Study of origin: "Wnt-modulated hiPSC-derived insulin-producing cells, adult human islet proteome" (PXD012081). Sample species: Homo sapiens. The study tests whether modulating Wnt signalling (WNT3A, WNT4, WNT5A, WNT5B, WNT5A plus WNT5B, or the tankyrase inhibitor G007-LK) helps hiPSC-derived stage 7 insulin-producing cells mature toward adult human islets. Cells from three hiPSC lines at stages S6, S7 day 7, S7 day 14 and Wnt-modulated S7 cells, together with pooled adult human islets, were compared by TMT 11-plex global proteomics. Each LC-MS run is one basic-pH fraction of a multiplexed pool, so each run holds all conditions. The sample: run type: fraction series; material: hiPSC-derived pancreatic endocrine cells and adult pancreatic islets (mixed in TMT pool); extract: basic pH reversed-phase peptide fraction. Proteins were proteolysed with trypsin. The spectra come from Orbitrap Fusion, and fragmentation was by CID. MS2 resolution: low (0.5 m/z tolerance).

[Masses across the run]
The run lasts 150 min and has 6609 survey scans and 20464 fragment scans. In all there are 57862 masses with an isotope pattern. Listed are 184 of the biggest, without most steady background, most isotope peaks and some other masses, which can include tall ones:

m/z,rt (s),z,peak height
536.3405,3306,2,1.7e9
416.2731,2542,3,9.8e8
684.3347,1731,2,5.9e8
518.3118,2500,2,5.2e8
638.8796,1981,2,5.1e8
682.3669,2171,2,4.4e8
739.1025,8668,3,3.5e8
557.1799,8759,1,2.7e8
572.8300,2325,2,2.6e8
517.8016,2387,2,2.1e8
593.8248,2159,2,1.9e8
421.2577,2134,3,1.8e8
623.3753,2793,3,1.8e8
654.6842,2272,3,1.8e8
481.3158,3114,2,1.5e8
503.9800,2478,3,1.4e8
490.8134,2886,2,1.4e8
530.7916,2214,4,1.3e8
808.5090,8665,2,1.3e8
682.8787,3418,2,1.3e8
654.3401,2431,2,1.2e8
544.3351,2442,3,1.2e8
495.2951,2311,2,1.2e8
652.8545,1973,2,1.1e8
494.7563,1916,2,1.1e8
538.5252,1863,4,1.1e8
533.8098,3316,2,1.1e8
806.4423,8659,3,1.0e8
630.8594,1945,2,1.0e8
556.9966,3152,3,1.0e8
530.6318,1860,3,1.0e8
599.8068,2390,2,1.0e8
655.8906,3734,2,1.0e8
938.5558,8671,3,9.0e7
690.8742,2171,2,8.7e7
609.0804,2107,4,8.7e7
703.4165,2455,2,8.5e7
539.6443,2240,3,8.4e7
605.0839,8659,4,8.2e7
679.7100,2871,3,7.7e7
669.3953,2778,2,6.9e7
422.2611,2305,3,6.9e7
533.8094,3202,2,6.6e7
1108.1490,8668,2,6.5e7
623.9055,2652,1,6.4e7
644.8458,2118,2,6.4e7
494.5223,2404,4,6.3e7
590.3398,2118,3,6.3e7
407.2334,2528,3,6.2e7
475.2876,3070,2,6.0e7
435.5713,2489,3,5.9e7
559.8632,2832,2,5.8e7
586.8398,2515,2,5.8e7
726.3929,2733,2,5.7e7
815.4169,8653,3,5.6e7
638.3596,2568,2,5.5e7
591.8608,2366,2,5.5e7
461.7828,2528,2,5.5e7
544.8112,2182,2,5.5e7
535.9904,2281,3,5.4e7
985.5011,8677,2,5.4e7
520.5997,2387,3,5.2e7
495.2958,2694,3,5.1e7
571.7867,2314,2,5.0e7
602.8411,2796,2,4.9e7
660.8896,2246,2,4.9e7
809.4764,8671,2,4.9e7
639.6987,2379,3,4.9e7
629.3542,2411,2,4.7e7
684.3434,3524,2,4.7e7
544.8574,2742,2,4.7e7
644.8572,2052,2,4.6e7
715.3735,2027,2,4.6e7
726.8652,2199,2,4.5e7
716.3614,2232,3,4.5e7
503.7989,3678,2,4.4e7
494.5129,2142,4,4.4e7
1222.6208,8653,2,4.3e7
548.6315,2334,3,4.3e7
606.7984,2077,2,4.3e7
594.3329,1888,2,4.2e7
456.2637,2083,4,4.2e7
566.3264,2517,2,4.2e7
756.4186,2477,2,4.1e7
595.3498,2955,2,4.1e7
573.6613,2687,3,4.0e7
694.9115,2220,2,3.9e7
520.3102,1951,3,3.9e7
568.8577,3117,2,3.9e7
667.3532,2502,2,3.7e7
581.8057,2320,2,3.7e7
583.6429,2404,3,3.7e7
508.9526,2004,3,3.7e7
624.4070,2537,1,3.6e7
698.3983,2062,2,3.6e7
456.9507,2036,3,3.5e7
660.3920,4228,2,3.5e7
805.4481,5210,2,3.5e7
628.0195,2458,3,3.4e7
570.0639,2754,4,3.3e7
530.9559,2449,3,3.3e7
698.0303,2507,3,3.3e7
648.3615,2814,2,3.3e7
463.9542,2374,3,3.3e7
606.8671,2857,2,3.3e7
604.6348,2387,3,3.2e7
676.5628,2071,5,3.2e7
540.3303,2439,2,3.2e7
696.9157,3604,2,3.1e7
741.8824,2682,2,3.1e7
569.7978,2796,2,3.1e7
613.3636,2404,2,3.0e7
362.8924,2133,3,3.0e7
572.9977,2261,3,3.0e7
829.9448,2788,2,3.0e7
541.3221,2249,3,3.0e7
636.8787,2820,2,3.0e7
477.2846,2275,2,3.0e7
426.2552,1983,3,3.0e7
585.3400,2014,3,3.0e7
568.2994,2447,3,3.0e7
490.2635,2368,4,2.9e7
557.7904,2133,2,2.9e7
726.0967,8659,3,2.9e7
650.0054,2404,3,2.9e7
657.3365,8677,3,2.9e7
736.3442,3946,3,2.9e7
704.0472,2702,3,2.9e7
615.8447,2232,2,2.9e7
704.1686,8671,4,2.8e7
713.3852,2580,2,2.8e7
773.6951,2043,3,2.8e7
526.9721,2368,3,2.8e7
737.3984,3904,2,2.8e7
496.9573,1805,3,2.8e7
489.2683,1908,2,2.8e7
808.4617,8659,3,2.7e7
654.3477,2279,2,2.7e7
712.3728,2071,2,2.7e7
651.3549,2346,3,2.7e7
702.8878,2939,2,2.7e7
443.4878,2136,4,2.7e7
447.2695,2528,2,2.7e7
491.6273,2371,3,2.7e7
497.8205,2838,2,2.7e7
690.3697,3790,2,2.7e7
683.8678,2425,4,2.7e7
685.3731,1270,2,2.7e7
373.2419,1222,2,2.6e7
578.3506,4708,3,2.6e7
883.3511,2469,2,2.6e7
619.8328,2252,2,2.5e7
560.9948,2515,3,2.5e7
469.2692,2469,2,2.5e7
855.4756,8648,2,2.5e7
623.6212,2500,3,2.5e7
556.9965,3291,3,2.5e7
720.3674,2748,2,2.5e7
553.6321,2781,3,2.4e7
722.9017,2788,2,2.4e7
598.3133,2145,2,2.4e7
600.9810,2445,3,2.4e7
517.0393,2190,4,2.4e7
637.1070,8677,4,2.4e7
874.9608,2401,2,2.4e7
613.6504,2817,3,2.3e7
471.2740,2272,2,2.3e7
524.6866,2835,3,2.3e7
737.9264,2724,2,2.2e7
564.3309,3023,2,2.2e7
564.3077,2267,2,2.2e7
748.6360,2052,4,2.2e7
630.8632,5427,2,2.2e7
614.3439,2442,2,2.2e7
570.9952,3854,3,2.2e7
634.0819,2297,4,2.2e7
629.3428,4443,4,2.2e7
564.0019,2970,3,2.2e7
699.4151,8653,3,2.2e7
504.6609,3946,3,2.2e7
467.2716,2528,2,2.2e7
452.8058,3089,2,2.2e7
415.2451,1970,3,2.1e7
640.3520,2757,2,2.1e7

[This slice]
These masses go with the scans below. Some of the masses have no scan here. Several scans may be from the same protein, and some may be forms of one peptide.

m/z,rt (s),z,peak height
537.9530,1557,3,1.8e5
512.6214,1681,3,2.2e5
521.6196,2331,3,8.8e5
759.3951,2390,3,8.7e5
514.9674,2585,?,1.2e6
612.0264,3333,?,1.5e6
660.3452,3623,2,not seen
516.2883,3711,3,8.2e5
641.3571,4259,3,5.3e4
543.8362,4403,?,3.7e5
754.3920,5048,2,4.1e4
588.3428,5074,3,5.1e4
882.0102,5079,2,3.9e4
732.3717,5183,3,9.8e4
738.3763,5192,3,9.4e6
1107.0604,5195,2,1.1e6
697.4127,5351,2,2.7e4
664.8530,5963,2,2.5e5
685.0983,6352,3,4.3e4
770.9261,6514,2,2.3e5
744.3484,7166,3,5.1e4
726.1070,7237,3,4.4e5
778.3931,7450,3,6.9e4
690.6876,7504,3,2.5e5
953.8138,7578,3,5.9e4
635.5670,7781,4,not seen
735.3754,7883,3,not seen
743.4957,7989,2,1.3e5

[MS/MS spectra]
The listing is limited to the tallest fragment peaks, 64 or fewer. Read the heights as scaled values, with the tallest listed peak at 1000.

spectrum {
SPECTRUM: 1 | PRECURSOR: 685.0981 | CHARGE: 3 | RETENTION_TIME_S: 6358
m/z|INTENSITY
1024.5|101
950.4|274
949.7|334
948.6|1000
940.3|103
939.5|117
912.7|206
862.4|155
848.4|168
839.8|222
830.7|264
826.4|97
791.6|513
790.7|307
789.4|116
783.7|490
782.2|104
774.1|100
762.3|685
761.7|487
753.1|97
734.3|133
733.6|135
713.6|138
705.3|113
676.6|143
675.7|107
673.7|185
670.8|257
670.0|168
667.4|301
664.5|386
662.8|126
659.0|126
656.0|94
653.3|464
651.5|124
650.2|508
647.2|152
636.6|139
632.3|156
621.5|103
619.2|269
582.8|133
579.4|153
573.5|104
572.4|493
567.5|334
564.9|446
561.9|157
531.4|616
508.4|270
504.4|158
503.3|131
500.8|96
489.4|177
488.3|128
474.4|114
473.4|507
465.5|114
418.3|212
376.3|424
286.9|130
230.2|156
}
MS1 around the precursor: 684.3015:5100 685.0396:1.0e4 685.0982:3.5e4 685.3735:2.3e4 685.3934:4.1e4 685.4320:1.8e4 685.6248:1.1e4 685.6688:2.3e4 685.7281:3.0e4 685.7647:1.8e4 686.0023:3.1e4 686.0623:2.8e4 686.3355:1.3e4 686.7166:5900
Sequences that fit:
1. (tmt)-GMIPPGTQLVK(tmt)PK(tmt) | very strong, 99%
From: E3 ubiquitin-protein ligase MYCBP2 (MYCBP2, O75592)
Marked peaks:
376.3  y1
418.3  b2
465.5  y4^2+
473.4  y2
474.4  y2 isotope
503.3  a3
531.4  b3
636.6  y7^2+
713.6  y9^2+
762.3  y10^2+
782.2  b11-H2O^2+
830.7  y3 or b12-H2O^2+
839.8  b12^2+
912.7  y4-NH3

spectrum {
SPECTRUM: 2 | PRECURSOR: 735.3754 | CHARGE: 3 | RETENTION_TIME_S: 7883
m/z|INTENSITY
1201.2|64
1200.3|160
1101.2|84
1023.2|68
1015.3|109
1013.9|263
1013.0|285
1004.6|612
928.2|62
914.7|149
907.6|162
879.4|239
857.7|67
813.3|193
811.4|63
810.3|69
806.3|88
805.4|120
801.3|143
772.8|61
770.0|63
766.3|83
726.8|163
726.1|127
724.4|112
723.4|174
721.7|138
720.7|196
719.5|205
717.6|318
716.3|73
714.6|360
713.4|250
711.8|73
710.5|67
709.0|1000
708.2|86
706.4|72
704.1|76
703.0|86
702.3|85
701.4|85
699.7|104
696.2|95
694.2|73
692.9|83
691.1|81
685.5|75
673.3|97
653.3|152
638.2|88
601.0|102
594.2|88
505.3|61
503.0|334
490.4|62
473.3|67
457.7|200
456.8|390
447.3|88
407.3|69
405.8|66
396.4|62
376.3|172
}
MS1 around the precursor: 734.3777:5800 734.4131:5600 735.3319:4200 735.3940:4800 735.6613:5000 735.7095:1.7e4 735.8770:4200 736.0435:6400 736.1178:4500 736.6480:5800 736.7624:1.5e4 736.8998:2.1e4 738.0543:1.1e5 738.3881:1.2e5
Sequences that fit:
1. (tmt)-IFYC(cam)C(cam)QVPPHWAIQR | very strong, 99%
From: Tetratricopeptide repeat protein 27 (TTC27, Q6P3X3)
Marked peaks:
490.4  b2
503.0  y8^2+
601.0  b7^2+
653.3  b3
673.3  y5
696.2  y11^2+
766.3  b10^2+
810.3  y6
813.3  b4
907.6  y7
1004.6  y8

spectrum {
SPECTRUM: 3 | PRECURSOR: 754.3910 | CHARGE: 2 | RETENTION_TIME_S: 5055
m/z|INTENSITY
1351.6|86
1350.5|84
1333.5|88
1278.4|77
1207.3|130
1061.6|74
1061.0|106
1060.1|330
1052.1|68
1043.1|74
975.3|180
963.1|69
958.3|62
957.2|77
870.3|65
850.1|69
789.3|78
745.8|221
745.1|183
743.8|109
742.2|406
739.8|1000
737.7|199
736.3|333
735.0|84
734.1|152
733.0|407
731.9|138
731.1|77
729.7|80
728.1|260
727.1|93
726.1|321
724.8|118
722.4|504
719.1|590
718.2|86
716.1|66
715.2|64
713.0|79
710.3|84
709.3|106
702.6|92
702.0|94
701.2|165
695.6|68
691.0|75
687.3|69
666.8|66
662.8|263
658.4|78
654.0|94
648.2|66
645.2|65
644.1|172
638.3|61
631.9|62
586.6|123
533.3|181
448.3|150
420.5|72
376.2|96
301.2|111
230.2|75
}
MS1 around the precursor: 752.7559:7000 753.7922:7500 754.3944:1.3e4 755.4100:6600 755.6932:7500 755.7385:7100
Sequences that fit:
1. (tmt)-AFPLMGETQER | very strong, 99%
From: PH and SEC7 domain-containing protein 2 (PSD2, Q9BQI7)
Marked peaks:
301.2  b1
448.3  b2
533.3  y4
658.4  b4
701.2  y6-H2O
702.0  y6-H2O isotope
719.1  y6
745.1  precursor-H2O^2+
789.3  b5
850.1  y7
957.2  b7-H2O
975.3  b7
1060.1  y9
1061.0  y9 isotope
1207.3  y10
1333.5  b10

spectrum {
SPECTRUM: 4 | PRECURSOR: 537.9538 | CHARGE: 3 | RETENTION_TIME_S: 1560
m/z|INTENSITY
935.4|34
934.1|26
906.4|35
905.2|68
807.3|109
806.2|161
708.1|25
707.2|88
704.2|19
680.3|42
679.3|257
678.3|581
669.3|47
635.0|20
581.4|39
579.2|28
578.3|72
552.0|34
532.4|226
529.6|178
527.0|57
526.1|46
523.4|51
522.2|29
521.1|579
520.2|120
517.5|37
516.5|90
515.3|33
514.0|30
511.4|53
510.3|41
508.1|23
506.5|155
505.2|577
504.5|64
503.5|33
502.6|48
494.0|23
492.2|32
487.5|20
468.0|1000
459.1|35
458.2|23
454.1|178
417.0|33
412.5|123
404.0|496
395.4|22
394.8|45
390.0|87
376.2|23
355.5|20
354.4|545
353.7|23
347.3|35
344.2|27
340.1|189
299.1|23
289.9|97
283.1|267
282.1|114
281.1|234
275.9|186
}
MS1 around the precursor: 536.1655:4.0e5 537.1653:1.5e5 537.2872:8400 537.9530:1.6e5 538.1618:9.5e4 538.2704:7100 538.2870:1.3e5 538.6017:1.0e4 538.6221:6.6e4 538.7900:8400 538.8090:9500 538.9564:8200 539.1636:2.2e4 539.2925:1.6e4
Sequences that fit:
1. (tmt)-NPHEVQPAYATR | very strong, 99%
From: Egl nine homolog 1 (EGLN1, Q9GZT9)
Marked peaks:
275.9  y2
289.9  b3^2+
340.1  y6^2+
354.4  b4^2+
404.0  y7^2+ or b5^2+
468.0  b6^2+
516.5  b7^2+
578.3  b3
579.2  b3 isotope
678.3  y6
679.3  y6 isotope
707.2  b4
708.1  b4 isotope
806.2  y7 or b5
905.2  y8
906.4  y8 isotope

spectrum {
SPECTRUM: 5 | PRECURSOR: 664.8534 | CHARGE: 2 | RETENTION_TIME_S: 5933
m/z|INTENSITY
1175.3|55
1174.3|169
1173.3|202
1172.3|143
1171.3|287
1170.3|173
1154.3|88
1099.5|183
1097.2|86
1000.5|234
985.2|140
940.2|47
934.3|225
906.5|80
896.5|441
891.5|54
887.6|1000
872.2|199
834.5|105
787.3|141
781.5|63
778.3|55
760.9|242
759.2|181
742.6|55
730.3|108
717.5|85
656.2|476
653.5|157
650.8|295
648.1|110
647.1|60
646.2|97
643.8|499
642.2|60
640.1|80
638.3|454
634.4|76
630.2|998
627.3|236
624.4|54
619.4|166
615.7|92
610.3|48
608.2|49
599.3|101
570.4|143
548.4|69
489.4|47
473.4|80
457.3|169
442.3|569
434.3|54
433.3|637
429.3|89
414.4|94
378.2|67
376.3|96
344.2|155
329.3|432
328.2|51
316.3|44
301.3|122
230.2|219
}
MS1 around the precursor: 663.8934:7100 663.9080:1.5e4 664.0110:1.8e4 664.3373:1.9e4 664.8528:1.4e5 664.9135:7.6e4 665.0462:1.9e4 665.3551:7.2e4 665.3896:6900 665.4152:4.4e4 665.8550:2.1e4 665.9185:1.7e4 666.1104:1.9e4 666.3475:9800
Sequences that fit:
1. (tmt)-NLLC(cam)GFYGR | very strong, 99%
From: DNA dC->dU-editing enzyme APOBEC-3A (APOBEC3A, P31941) (or a close relative)
Marked peaks:
316.3  a1
344.2  b1
378.2  y3-NH3
429.3  a2
457.3  b2
570.4  b3
599.3  y5
656.2  precursor-H2O^2+
730.3  b4
759.2  y6
787.3  b5
872.2  y7
906.5  a6
934.3  b6
985.2  y8
1154.3  b8

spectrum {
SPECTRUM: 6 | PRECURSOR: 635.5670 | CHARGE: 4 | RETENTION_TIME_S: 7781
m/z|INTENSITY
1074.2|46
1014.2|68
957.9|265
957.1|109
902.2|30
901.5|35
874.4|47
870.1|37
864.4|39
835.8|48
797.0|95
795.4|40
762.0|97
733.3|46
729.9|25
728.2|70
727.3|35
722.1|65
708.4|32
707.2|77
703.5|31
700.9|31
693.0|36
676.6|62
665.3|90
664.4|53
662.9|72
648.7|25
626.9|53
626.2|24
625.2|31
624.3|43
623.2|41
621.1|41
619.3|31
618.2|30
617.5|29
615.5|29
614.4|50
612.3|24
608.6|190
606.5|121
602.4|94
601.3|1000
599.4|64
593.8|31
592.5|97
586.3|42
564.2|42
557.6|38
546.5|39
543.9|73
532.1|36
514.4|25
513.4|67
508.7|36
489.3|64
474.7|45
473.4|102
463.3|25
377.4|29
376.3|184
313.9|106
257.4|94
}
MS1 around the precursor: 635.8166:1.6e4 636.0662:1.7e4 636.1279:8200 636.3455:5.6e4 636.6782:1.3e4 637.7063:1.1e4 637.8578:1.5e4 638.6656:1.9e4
Sequences that fit:
1. (tmt)-DFTNYFGHLEGC(cam)GADLHK(tmt) | very strong, 99%
From: Zinc finger ZZ-type and EF-hand domain-containing protein 1 (ZZEF1, O43149)
Marked peaks:
257.4  y2^2+
313.9  y3^2+
376.3  y1
377.4  y1 isotope
513.4  y2
514.4  y2 isotope
606.5  b8^2+
608.6  y9^2+
662.9  b9^2+
665.3  y10^2+
762.0  y12^2+
864.4  b13^2+
957.9  b15^2+

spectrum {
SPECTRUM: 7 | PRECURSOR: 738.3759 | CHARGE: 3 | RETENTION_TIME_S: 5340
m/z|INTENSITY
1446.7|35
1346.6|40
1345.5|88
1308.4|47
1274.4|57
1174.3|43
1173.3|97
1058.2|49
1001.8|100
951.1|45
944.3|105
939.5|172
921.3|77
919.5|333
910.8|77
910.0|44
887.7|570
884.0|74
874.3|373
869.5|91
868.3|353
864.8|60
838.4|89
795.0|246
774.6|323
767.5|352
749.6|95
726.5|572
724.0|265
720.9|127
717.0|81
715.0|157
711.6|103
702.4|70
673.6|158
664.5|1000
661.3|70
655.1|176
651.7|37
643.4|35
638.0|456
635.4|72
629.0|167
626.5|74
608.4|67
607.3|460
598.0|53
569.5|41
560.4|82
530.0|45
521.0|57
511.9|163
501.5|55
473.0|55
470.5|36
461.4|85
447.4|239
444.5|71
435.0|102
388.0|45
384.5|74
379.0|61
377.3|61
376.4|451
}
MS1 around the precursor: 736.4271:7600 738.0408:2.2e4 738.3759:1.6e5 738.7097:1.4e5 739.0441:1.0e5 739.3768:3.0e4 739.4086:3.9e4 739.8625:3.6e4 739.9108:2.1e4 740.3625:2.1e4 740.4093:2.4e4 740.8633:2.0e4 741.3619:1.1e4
Sequences that fit:
1. (tmt)-GC(cam)ITIIGGGDTATC(cam)C(cam)AK(tmt) | very strong, 99%
From: Phosphoglycerate kinase 1 (PGK1, P00558)
Marked peaks:
376.4  y1
377.3  y1 isotope
384.5  y4^2+
435.0  y5^2+
447.4  y2 or b2
470.5  y6^2+
501.5  b8^2+
530.0  b9^2+
560.4  b3
569.5  y8-H2O^2+
598.0  y9-H2O^2+
607.3  y3 or y9^2+
626.5  y10-H2O^2+
629.0  b11-H2O^2+
635.4  y10^2+
638.0  b11^2+
643.4  b4-H2O
655.1  y11-H2O^2+
673.6  b12^2+
711.6  y12-H2O^2+
715.0  b13-H2O^2+
724.0  b13^2+
749.6  y4-H2O
767.5  y4
774.6  b5
795.0  b14-H2O^2+
868.3  y5
887.7  b6
919.5  b16^2+
939.5  y6
1001.8  b8
1446.7  b13

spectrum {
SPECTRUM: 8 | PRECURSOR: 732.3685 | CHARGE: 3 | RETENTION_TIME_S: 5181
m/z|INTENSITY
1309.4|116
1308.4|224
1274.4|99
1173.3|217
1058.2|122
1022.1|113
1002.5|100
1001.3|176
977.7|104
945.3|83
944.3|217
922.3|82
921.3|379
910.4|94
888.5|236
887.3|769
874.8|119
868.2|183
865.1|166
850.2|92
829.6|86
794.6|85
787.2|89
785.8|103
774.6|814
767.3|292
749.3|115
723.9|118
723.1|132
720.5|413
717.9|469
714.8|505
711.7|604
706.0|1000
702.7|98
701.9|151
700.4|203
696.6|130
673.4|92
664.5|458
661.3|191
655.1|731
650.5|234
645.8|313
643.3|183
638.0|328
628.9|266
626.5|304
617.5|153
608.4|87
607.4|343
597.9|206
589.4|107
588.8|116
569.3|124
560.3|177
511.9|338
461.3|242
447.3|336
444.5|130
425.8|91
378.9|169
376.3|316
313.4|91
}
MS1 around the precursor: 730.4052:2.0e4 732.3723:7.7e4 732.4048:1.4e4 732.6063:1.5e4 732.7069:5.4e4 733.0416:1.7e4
Compared with scan 7, this peptide measures about 18.02 Da lighter. Shared peaks include scan 7's b5, b6, b11^2+, b12^2+, y1 and y4. Shifted by that mass, divided by the ion's charge: that scan's b13^2+ to 714.8, b16^2+ to 910.4, y5 to 850.2, y5^2+ to 425.8, y6 to 921.3.
Sequences that fit:
1. (tmt)-GC(cam)ITIIGGGDTAT(-h2o)C(cam)C(cam)AK(tmt) | weak, 60%
2. (tmt)-GC(cam)ITIIGGGDT(-h2o)ATC(cam)C(cam)AK(tmt) | very weak, 30%
From: Phosphoglycerate kinase 1 (PGK1, P00558)
Marked peaks for the first candidate:
376.3  y1
425.8  y5^2+
447.3  y2
461.3  y6^2+
511.9  y7^2+
560.3  b3 or y8-H2O^2+
569.3  y8^2+
597.9  y9^2+
607.4  y3
608.4  y3 isotope
626.5  y10^2+
628.9  b11-H2O^2+
638.0  b11^2+
643.3  b4-H2O
655.1  y11^2+
661.3  b4
664.5  b12-H2O^2+
673.4  b12^2+
706.0  b13-H2O^2+
711.7  y12^2+
714.8  b13^2+
749.3  y4-H2O
767.3  y4
774.6  b5
785.8  b14-H2O^2+
850.2  y5
874.8  y15^2+ or b15^2+
887.3  b6
888.5  b6 isotope
910.4  b16^2+
921.3  y6
922.3  y6 isotope
944.3  b7
945.3  b7 isotope
1001.3  b8
1308.4  y11
1309.4  y11 isotope

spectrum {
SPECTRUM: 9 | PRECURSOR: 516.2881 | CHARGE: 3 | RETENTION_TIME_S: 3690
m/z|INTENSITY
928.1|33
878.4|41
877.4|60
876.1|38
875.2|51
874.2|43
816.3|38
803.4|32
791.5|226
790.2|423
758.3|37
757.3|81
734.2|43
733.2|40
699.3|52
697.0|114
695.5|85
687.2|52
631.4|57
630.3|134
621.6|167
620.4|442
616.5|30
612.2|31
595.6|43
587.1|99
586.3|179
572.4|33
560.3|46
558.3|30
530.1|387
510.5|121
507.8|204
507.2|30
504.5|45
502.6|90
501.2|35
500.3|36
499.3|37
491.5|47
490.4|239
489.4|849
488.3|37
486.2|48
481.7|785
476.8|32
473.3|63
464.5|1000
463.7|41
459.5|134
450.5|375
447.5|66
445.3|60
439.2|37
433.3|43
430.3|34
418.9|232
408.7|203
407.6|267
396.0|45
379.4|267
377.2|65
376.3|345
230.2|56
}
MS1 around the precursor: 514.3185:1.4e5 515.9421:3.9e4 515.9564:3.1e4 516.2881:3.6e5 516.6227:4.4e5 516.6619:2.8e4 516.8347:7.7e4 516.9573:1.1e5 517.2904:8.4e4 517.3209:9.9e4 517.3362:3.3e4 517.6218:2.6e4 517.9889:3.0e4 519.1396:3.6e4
Sequences that fit:
1. (tmt)-EASIC(cam)HMLK(tmt) | very strong, 99%
From: Peripheral plasma membrane protein CASK (CASK, O14936)
Marked peaks:
376.3  y1
377.2  y1 isotope
379.4  y4^2+
430.3  b2
459.5  y5^2+
464.5  b6^2+
489.4  y2
490.4  y2 isotope
499.3  b3-H2O
510.5  precursor-H2O^3+
530.1  b7^2+
620.4  y3
621.6  y3 isotope
630.3  b4
631.4  b4 isotope
757.3  y4
758.3  y4 isotope

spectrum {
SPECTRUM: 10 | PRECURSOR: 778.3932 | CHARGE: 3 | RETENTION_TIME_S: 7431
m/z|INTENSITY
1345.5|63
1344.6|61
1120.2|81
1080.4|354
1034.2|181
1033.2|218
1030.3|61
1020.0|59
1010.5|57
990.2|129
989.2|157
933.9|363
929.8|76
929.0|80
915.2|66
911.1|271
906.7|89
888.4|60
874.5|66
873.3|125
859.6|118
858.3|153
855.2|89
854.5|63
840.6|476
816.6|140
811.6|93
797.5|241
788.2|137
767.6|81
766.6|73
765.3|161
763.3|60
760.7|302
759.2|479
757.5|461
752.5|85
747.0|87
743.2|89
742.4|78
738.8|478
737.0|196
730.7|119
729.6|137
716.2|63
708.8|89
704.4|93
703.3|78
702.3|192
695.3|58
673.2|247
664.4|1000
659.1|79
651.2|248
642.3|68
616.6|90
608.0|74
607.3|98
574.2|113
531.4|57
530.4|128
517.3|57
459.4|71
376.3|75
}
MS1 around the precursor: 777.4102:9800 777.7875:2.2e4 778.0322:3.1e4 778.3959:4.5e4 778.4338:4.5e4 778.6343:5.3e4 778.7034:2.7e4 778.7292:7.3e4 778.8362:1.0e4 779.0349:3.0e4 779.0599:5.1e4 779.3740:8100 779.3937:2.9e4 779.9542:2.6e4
Sequences that fit:
1. (tmt)-QPLSSMC(cam)PTIMVGQDGQVR | very strong, 99%
From: Glutathione hydrolase 1 proenzyme (GGT1, P19440) (or a close relative)
Marked peaks:
574.2  y5
607.3  b9-H2O^2+
616.6  b9^2+
651.2  y12^2+
673.2  b10^2+
702.3  y6
703.3  y6 isotope
738.8  b11^2+
742.4  b5
759.2  y7
816.6  b13^2+
858.3  y8
873.3  b6
874.5  b6 isotope
929.0  b15-H2O^2+
1030.3  b17^2+
1080.4  b18^2+
1344.6  b10
1345.5  b10 isotope

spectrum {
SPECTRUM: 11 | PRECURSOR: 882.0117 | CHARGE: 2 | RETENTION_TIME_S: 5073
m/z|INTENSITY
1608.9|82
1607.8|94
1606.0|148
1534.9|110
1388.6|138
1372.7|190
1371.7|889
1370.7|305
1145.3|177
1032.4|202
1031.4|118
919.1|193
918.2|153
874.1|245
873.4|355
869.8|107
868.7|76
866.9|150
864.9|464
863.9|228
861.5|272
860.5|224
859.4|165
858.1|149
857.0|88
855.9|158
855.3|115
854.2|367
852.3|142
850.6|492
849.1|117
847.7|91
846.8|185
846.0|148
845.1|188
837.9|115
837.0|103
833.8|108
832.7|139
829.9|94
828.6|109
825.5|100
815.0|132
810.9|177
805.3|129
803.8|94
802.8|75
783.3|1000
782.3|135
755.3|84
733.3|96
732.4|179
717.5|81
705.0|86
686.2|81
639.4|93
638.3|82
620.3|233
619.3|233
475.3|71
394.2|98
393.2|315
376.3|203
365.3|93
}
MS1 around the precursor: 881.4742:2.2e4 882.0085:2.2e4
Sequences that fit:
1. (tmt)-YPEIINSNQVK(tmt) | very strong, 98%
From: Secretogranin-2 (SCG2, P13521)
Marked peaks:
365.3  a1
376.3  y1
393.2  b1
394.2  b1 isotope
475.3  y2
619.3  b3
717.5  y4
732.4  b4
733.3  b4 isotope
873.4  precursor-H2O^2+
1370.7  y10

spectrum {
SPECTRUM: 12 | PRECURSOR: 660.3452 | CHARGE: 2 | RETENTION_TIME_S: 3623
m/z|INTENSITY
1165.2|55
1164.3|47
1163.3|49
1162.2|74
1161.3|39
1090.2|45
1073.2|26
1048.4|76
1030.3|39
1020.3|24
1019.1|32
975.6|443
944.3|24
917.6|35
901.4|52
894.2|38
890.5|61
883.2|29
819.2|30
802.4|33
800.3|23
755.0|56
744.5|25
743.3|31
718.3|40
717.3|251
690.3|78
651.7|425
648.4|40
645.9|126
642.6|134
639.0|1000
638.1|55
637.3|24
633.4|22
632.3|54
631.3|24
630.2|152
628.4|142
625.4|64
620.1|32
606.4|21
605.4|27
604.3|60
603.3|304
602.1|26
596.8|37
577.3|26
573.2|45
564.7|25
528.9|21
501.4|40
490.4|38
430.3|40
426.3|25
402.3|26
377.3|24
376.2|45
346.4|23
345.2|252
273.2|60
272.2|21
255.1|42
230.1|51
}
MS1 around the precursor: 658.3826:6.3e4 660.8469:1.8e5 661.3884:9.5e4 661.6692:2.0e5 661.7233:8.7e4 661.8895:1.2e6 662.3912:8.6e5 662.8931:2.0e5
Sequences that fit:
1. (tmt)-N(deam)GVTDLSMPR | very strong, 99%
From: ADP-ribose glycohydrolase OARD1 (OARD1, Q9Y530)
Marked peaks:
255.1  y2-NH3
272.2  y2
345.2  b1
402.3  b2
490.4  y4
501.4  b3
603.3  y5
604.3  y5 isotope
651.7  precursor-H2O^2+
717.3  b5
819.2  y7
901.4  y8-NH3
917.6  b7
975.6  y9
1048.4  b8

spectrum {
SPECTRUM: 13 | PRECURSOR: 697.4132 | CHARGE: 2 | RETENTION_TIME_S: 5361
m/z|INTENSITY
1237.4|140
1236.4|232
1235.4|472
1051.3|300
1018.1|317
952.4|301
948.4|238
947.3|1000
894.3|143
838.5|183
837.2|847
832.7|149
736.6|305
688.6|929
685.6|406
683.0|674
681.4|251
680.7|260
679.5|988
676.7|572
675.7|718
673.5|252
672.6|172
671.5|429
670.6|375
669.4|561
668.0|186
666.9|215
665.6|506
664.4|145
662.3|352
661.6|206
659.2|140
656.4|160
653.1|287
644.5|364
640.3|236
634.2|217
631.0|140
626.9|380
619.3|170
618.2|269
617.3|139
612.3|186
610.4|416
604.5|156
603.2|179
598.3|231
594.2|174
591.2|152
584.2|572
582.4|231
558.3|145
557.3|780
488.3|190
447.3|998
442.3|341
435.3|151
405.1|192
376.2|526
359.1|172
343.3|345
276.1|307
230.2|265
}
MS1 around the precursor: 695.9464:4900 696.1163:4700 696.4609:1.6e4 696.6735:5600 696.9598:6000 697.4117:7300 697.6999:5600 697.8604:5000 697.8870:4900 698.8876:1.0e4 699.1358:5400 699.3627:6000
Sequences that fit:
1. (tmt)-LVDFQDAK(tmt) | strong, 90%
From: Serpin I2 (SERPINI2, O75830)
Marked peaks:
343.3  b1
359.1  y1-NH3
376.2  y1
442.3  b2
447.3  y2
557.3  b3
558.3  b3 isotope
688.6  precursor-H2O^2+
837.2  y5
947.3  b6
948.4  b6 isotope
952.4  y6
1051.3  y7

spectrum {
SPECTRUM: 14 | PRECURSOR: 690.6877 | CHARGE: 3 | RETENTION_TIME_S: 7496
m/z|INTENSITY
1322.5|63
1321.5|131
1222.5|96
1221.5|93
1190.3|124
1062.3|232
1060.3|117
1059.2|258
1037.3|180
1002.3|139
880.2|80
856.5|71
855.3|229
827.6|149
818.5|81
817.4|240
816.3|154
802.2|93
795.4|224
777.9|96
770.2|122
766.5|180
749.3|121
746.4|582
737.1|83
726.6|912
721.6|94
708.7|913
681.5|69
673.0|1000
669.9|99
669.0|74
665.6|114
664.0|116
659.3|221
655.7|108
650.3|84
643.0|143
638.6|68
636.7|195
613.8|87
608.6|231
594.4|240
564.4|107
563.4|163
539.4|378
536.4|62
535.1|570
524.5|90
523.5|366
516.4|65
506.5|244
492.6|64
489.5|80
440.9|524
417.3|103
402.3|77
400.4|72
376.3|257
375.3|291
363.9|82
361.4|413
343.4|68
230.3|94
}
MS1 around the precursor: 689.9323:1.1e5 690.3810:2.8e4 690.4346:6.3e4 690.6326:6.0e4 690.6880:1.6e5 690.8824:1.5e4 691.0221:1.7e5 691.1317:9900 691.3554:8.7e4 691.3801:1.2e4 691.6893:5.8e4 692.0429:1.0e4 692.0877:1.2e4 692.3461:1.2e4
Sequences that fit:
1. (tmt)-GDHPIMMGFEPLVNQR | very strong, 99%
From: N-alpha-acetyltransferase 35, NatC auxiliary subunit (NAA35, Q5VZE5)
Marked peaks:
363.9  y6^2+
375.3  b5^2+
400.4  y3-NH3
402.3  b2
417.3  y3
440.9  b6^2+
506.5  b7^2+
516.4  y4
535.1  b8^2+
539.4  b3
608.6  b9^2+
664.0  b10-H2O^2+
673.0  b10^2+
721.6  b11^2+ or a5
726.6  y6
766.5  y13^2+
777.9  b12^2+
827.6  b13^2+
855.3  y7

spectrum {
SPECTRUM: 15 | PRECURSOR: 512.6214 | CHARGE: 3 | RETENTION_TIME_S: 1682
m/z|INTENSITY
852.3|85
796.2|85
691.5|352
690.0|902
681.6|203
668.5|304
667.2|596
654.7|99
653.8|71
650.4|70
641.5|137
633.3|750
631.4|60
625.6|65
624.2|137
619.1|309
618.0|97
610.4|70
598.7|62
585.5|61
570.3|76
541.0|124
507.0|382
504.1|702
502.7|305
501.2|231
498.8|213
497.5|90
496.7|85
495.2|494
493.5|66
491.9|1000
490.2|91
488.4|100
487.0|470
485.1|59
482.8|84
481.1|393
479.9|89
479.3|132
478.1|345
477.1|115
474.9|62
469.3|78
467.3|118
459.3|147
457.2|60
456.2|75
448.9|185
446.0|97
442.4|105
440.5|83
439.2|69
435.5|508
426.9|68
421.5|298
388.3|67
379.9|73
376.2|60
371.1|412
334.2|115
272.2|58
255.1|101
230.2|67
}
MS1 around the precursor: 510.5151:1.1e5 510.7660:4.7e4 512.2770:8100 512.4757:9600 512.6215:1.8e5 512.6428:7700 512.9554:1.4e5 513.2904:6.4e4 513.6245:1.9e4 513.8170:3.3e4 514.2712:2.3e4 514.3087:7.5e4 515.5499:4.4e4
Sequences that fit:
1. (tmt)-ASVPREPGGPSPR | very strong, 99%
From: Phosphoribosylformylglycinamidine synthase (PFAS, O15067)
Marked peaks:
255.1  y2-NH3
272.2  y2
334.2  y7^2+
388.3  b2
435.5  b6^2+
439.2  y4-NH3
456.2  y4
459.3  a3
469.3  b3-H2O
477.1  y9^2+
507.0  precursor-H2O^3+
541.0  b9^2+
570.3  y6
633.3  b11^2+
667.2  y7
681.6  b12^2+
796.2  y8

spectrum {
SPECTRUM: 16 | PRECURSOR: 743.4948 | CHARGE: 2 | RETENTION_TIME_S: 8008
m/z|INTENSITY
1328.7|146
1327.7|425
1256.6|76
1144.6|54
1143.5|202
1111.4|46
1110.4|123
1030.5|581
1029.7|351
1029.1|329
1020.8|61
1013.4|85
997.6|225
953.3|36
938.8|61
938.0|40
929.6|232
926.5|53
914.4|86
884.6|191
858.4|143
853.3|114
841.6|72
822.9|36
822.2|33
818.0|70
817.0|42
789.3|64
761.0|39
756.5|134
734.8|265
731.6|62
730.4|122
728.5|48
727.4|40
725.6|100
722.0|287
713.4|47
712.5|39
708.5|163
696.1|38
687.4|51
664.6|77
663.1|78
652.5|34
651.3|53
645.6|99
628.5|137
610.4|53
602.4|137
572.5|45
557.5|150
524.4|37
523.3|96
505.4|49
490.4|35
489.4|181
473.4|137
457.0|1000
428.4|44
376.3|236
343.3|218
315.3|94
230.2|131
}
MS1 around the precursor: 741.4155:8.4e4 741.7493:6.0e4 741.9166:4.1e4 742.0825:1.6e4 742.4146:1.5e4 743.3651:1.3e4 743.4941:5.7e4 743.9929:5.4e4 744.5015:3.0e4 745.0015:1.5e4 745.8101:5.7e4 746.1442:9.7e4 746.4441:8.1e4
Sequences that fit:
1. (tmt)-LITAQQILK(tmt) | very strong, 99%
From: Serpin I2 (SERPINI2, O75830)
Marked peaks:
315.3  a1
343.3  b1
376.3  y1
428.4  a2
489.4  y2
490.4  y2 isotope
557.5  b3
572.5  y8^2+
602.4  y3
610.4  b4-H2O
628.5  b4
712.5  y4-H2O
713.4  y4-NH3
728.5  a5
730.4  y4
734.8  precursor-H2O^2+
756.5  b5
841.6  y5-NH3
858.4  y5
884.6  b6
929.6  y6
997.6  b7
1030.5  y7
1143.5  y8
1144.6  y8 isotope

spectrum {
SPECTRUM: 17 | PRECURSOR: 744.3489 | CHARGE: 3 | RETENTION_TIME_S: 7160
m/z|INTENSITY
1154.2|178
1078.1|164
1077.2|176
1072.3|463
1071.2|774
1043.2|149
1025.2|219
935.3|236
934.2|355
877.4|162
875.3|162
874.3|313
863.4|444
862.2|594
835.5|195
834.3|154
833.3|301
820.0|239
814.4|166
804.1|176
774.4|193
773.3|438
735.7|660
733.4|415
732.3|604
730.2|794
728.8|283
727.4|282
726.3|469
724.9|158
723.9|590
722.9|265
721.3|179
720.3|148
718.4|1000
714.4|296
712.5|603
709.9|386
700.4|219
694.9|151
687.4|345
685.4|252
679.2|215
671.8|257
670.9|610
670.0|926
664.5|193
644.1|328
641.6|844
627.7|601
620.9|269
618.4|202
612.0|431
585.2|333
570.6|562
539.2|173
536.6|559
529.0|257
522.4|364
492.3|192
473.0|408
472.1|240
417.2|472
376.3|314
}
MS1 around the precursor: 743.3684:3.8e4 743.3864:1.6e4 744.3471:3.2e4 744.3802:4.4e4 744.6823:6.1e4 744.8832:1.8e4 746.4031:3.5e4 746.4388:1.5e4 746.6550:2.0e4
Sequences that fit:
1. (tmt)-QIFDEYEN(deam)ETFLC(cam)HR | moderate, 70%
From: MOB-like protein phocein (MOB4, Q9Y3A3), if the peptide is right
Marked peaks:
472.1  y3
539.2  y8^2+
585.2  y4
618.4  b3
685.4  y10^2+
732.3  y5
833.3  y6
834.3  y6 isotope
862.2  b5

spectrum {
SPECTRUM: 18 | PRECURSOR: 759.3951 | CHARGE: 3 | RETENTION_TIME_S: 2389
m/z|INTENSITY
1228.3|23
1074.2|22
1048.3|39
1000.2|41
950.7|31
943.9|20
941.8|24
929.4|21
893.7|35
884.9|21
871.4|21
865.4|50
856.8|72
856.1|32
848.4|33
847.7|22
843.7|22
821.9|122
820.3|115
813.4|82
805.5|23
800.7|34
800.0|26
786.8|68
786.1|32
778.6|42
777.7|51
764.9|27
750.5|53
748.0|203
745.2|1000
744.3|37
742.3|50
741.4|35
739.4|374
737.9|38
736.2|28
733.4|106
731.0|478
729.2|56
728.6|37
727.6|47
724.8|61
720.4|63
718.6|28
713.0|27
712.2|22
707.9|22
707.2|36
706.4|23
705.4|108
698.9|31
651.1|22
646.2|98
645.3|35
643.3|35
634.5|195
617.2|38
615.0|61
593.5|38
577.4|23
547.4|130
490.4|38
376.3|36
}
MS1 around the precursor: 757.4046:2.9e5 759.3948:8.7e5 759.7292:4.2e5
Sequences that fit: unidentified

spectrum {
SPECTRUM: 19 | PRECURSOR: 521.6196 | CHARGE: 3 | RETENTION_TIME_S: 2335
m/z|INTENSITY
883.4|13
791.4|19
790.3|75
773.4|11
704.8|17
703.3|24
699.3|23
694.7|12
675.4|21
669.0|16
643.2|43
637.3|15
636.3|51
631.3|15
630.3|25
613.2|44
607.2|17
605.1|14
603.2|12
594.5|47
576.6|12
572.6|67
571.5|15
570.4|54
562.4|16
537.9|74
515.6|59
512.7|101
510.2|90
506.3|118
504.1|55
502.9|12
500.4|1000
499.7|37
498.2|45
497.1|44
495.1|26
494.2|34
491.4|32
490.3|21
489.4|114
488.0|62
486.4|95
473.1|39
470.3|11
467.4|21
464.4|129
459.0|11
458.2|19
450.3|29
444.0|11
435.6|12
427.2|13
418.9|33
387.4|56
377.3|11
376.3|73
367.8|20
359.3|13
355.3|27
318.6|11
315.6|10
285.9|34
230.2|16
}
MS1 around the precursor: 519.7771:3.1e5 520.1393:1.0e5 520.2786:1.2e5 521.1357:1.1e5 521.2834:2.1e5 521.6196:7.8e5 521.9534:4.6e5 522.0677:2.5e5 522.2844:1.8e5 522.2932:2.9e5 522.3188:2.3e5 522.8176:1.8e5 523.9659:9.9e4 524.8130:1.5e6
Compared with scan 9, the neutral mass is about 15.99 Da heavier. Shared peaks include scan 9's b4, b6^2+, y1 and y2. Shifted by that mass, divided by the ion's charge: that scan's b7^2+ to 537.9, y3 to 636.3, y5^2+ to 467.4.
Sequences that fit:
1. (tmt)-EASIC(cam)HM(ox)LK(tmt) | very strong, 99%
From: Peripheral plasma membrane protein CASK (CASK, O14936)
Marked peaks:
376.3  y1
377.3  y1 isotope
464.4  b6^2+
467.4  y5^2+
489.4  y2
490.3  y2 isotope
537.9  b7^2+
630.3  b4
636.3  y3
637.3  y3 isotope
790.3  b5
791.4  b5 isotope

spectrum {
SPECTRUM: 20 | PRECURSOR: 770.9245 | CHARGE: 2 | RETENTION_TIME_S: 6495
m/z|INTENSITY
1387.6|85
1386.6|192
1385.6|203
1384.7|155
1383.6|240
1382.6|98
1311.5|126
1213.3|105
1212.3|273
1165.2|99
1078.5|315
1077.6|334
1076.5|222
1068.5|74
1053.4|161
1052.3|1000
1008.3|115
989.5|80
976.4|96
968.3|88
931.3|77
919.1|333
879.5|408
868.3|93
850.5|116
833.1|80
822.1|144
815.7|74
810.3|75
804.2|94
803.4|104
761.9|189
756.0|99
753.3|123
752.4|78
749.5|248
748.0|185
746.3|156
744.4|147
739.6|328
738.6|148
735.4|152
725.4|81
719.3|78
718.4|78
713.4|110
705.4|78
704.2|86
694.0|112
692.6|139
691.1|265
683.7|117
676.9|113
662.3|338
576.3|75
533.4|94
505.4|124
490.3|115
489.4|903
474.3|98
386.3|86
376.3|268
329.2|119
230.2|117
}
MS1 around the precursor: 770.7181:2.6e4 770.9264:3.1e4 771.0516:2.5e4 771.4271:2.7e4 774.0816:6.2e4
Sequences that fit:
1. (tmt)-VGFEGMSDLK(tmt) | very strong, 99%
From: E3 ubiquitin-protein ligase MIB1 (MIB1, Q86YT6)
Marked peaks:
329.2  b1
376.3  y1
386.3  b2
489.4  y2
490.3  y2 isotope
533.4  b3
662.3  b4
691.1  y4
761.9  precursor-H2O^2+
822.1  y5
850.5  b6
879.5  y6
1008.3  y7
1052.3  b8
1053.4  b8 isotope
1165.2  b9
1212.3  y9
1213.3  y9 isotope

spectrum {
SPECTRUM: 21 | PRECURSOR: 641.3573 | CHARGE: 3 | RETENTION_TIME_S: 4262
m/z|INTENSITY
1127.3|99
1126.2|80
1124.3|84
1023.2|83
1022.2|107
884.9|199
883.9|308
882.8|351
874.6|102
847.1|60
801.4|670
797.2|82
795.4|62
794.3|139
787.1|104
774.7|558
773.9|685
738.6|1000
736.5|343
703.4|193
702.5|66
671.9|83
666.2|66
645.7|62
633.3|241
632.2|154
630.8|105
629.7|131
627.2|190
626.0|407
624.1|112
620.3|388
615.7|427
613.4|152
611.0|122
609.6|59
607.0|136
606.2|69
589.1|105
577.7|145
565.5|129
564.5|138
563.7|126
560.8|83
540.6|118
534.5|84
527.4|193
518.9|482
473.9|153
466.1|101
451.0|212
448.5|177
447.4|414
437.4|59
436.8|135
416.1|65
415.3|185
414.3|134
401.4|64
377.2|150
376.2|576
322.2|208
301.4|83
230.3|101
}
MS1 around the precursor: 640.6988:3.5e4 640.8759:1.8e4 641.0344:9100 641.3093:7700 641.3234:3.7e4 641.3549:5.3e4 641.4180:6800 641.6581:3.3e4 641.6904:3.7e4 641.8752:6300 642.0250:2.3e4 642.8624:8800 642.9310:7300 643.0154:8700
Sequences that fit:
1. (tmt)-K(tmt)QNAPMTLEEFR | very strong, 98%
From: Golgi-specific brefeldin A-resistance guanine nucleotide exchange factor 1 (GBF1, Q92538)
Marked peaks:
322.2  y2
415.3  b3^2+
451.0  b4^2+ or y3
615.7  b7^2+
671.9  b8^2+
736.5  b9^2+
794.3  y6
795.4  y6 isotope
801.4  a3 or b10^2+
874.6  b11^2+

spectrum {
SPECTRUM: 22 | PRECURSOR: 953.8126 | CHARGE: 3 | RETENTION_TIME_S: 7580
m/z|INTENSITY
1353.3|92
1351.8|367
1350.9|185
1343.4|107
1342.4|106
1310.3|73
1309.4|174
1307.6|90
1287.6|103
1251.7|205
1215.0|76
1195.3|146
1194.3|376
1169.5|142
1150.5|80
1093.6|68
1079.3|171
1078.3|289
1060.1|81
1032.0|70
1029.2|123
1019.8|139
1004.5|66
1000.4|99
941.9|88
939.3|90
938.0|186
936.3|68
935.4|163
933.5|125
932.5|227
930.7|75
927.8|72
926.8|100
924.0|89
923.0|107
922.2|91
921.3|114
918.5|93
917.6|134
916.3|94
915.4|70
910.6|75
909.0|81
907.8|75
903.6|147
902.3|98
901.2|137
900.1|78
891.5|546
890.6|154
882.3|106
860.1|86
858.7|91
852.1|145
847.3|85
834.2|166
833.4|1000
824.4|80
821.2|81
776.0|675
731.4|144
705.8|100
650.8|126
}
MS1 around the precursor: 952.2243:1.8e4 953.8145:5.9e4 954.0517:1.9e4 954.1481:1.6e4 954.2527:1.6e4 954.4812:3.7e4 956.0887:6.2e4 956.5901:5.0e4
Sequences that fit:
1. (tmt)-QMAYENLN(deam)DK(tmt)DQELGEYLAR | strong, 85%
2. (tmt)-QMAYEN(deam)LNDK(tmt)DQELGEYLAR | very weak, 10%
From: Secretogranin-2 (SCG2, P13521)
Marked peaks for the first candidate:
776.0  y11^2+
821.2  y7
833.4  y12^2+
852.1  b5
891.5  b11^2+
1004.5  y15^2+
1019.8  b13^2+
1078.3  y9
1150.5  y17^2+
1169.5  b16^2+
1194.3  b8
1195.3  b8 isotope
1251.7  y19^2+
1307.6  b18^2+
1309.4  b9
1310.3  b9 isotope

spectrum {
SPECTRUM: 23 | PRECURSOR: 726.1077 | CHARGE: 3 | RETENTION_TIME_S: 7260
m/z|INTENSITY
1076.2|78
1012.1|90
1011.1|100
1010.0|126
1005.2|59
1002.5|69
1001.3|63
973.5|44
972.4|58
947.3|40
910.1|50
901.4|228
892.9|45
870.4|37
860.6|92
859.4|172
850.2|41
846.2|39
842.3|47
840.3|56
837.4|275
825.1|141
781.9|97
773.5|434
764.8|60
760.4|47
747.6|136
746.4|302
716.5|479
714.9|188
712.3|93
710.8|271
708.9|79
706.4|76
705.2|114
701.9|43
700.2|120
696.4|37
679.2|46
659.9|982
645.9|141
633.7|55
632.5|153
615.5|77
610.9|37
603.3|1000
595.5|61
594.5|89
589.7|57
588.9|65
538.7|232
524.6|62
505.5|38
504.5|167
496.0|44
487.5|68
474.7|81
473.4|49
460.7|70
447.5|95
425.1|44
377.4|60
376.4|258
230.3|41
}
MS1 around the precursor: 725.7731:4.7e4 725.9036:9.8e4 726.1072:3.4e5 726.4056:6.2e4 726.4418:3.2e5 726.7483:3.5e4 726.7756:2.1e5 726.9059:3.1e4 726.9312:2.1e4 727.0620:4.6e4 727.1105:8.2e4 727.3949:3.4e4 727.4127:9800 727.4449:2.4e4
Sequences that fit:
1. (tmt)-K(tmt)FGGVQELLNQQK(tmt) | very strong, 99%
From: ADP-ribose glycohydrolase OARD1 (OARD1, Q9Y530)
Marked peaks:
376.4  y1
377.4  y1 isotope
474.7  b5^2+
504.5  y2
505.5  y2 isotope
538.7  b6^2+
603.3  b7^2+
632.5  y3
746.4  y4
837.4  b11^2+
859.4  y5
901.4  b12^2+

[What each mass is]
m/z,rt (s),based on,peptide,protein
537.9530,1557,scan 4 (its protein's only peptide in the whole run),(tmt)-NPHEVQPAYATR,EGLN1 (rests on one peptide)
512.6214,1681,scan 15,(tmt)-ASVPREPGGPSPR,PFAS
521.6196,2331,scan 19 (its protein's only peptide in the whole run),(tmt)-EASIC(cam)HM(ox)LK(tmt),CASK (rests on one peptide)
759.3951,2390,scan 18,unknown,-
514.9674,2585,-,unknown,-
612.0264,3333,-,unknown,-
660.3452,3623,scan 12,(tmt)-N(deam)GVTDLSMPR,OARD1
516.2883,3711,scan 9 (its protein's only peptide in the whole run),(tmt)-EASIC(cam)HMLK(tmt),CASK (rests on one peptide)
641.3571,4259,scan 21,(tmt)-K(tmt)QNAPMTLEEFR,GBF1
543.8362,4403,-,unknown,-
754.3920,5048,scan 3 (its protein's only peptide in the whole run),(tmt)-AFPLMGETQER,PSD2 (rests on one peptide)
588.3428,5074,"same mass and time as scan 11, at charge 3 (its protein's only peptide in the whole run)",(tmt)-YPEIINSNQVK(tmt),SCG2 (rests on one peptide)
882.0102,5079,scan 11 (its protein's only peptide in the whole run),(tmt)-YPEIINSNQVK(tmt),SCG2 (rests on one peptide)
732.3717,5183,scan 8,(tmt)-GC(cam)ITIIGGGDTAT(-h2o)C(cam)C(cam)AK(tmt) (site uncertain),PGK1
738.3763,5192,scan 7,(tmt)-GC(cam)ITIIGGGDTATC(cam)C(cam)AK(tmt),PGK1
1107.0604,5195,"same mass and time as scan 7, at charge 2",(tmt)-GC(cam)ITIIGGGDTATC(cam)C(cam)AK(tmt),PGK1
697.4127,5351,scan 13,(tmt)-LVDFQDAK(tmt),SERPINI2
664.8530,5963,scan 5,(tmt)-NLLC(cam)GFYGR,APOBEC3A (or a close relative)
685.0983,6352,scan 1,(tmt)-GMIPPGTQLVK(tmt)PK(tmt),MYCBP2
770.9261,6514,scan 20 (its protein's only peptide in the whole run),(tmt)-VGFEGMSDLK(tmt),MIB1 (rests on one peptide)
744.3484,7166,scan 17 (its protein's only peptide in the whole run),(tmt)-QIFDEYEN(deam)ETFLC(cam)HR (uncertain),"MOB4, if the peptide is right (rests on one peptide)"
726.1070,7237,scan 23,(tmt)-K(tmt)FGGVQELLNQQK(tmt),OARD1
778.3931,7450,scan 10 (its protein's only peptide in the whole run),(tmt)-QPLSSMC(cam)PTIMVGQDGQVR,GGT1 (or a close relative) (rests on one peptide)
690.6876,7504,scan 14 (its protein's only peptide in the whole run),(tmt)-GDHPIMMGFEPLVNQR,NAA35 (rests on one peptide)
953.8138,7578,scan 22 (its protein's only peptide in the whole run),(tmt)-QMAYENLN(deam)DK(tmt)DQELGEYLAR (site uncertain),SCG2 (rests on one peptide)
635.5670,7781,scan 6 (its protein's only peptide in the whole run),(tmt)-DFTNYFGHLEGC(cam)GADLHK(tmt),ZZEF1 (rests on one peptide)
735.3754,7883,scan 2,(tmt)-IFYC(cam)C(cam)QVPPHWAIQR,TTC27
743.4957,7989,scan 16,(tmt)-LITAQQILK(tmt),SERPINI2

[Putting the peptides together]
- Scans 11 and 22: 2 peptides of Secretogranin-2 (SCG2, P13521). These scans cover residues 491-510 and 515-525 of its 617 residues.
- Scans 12 and 23: 2 peptides of ADP-ribose glycohydrolase OARD1 (OARD1, Q9Y530). These scans cover residues 51-63 and 110-119 of its 152 residues.
- Scans 13 and 16: 2 peptides of Serpin I2 (SERPINI2, O75830). These scans cover residues 137-144 and 265-273 of its 405 residues.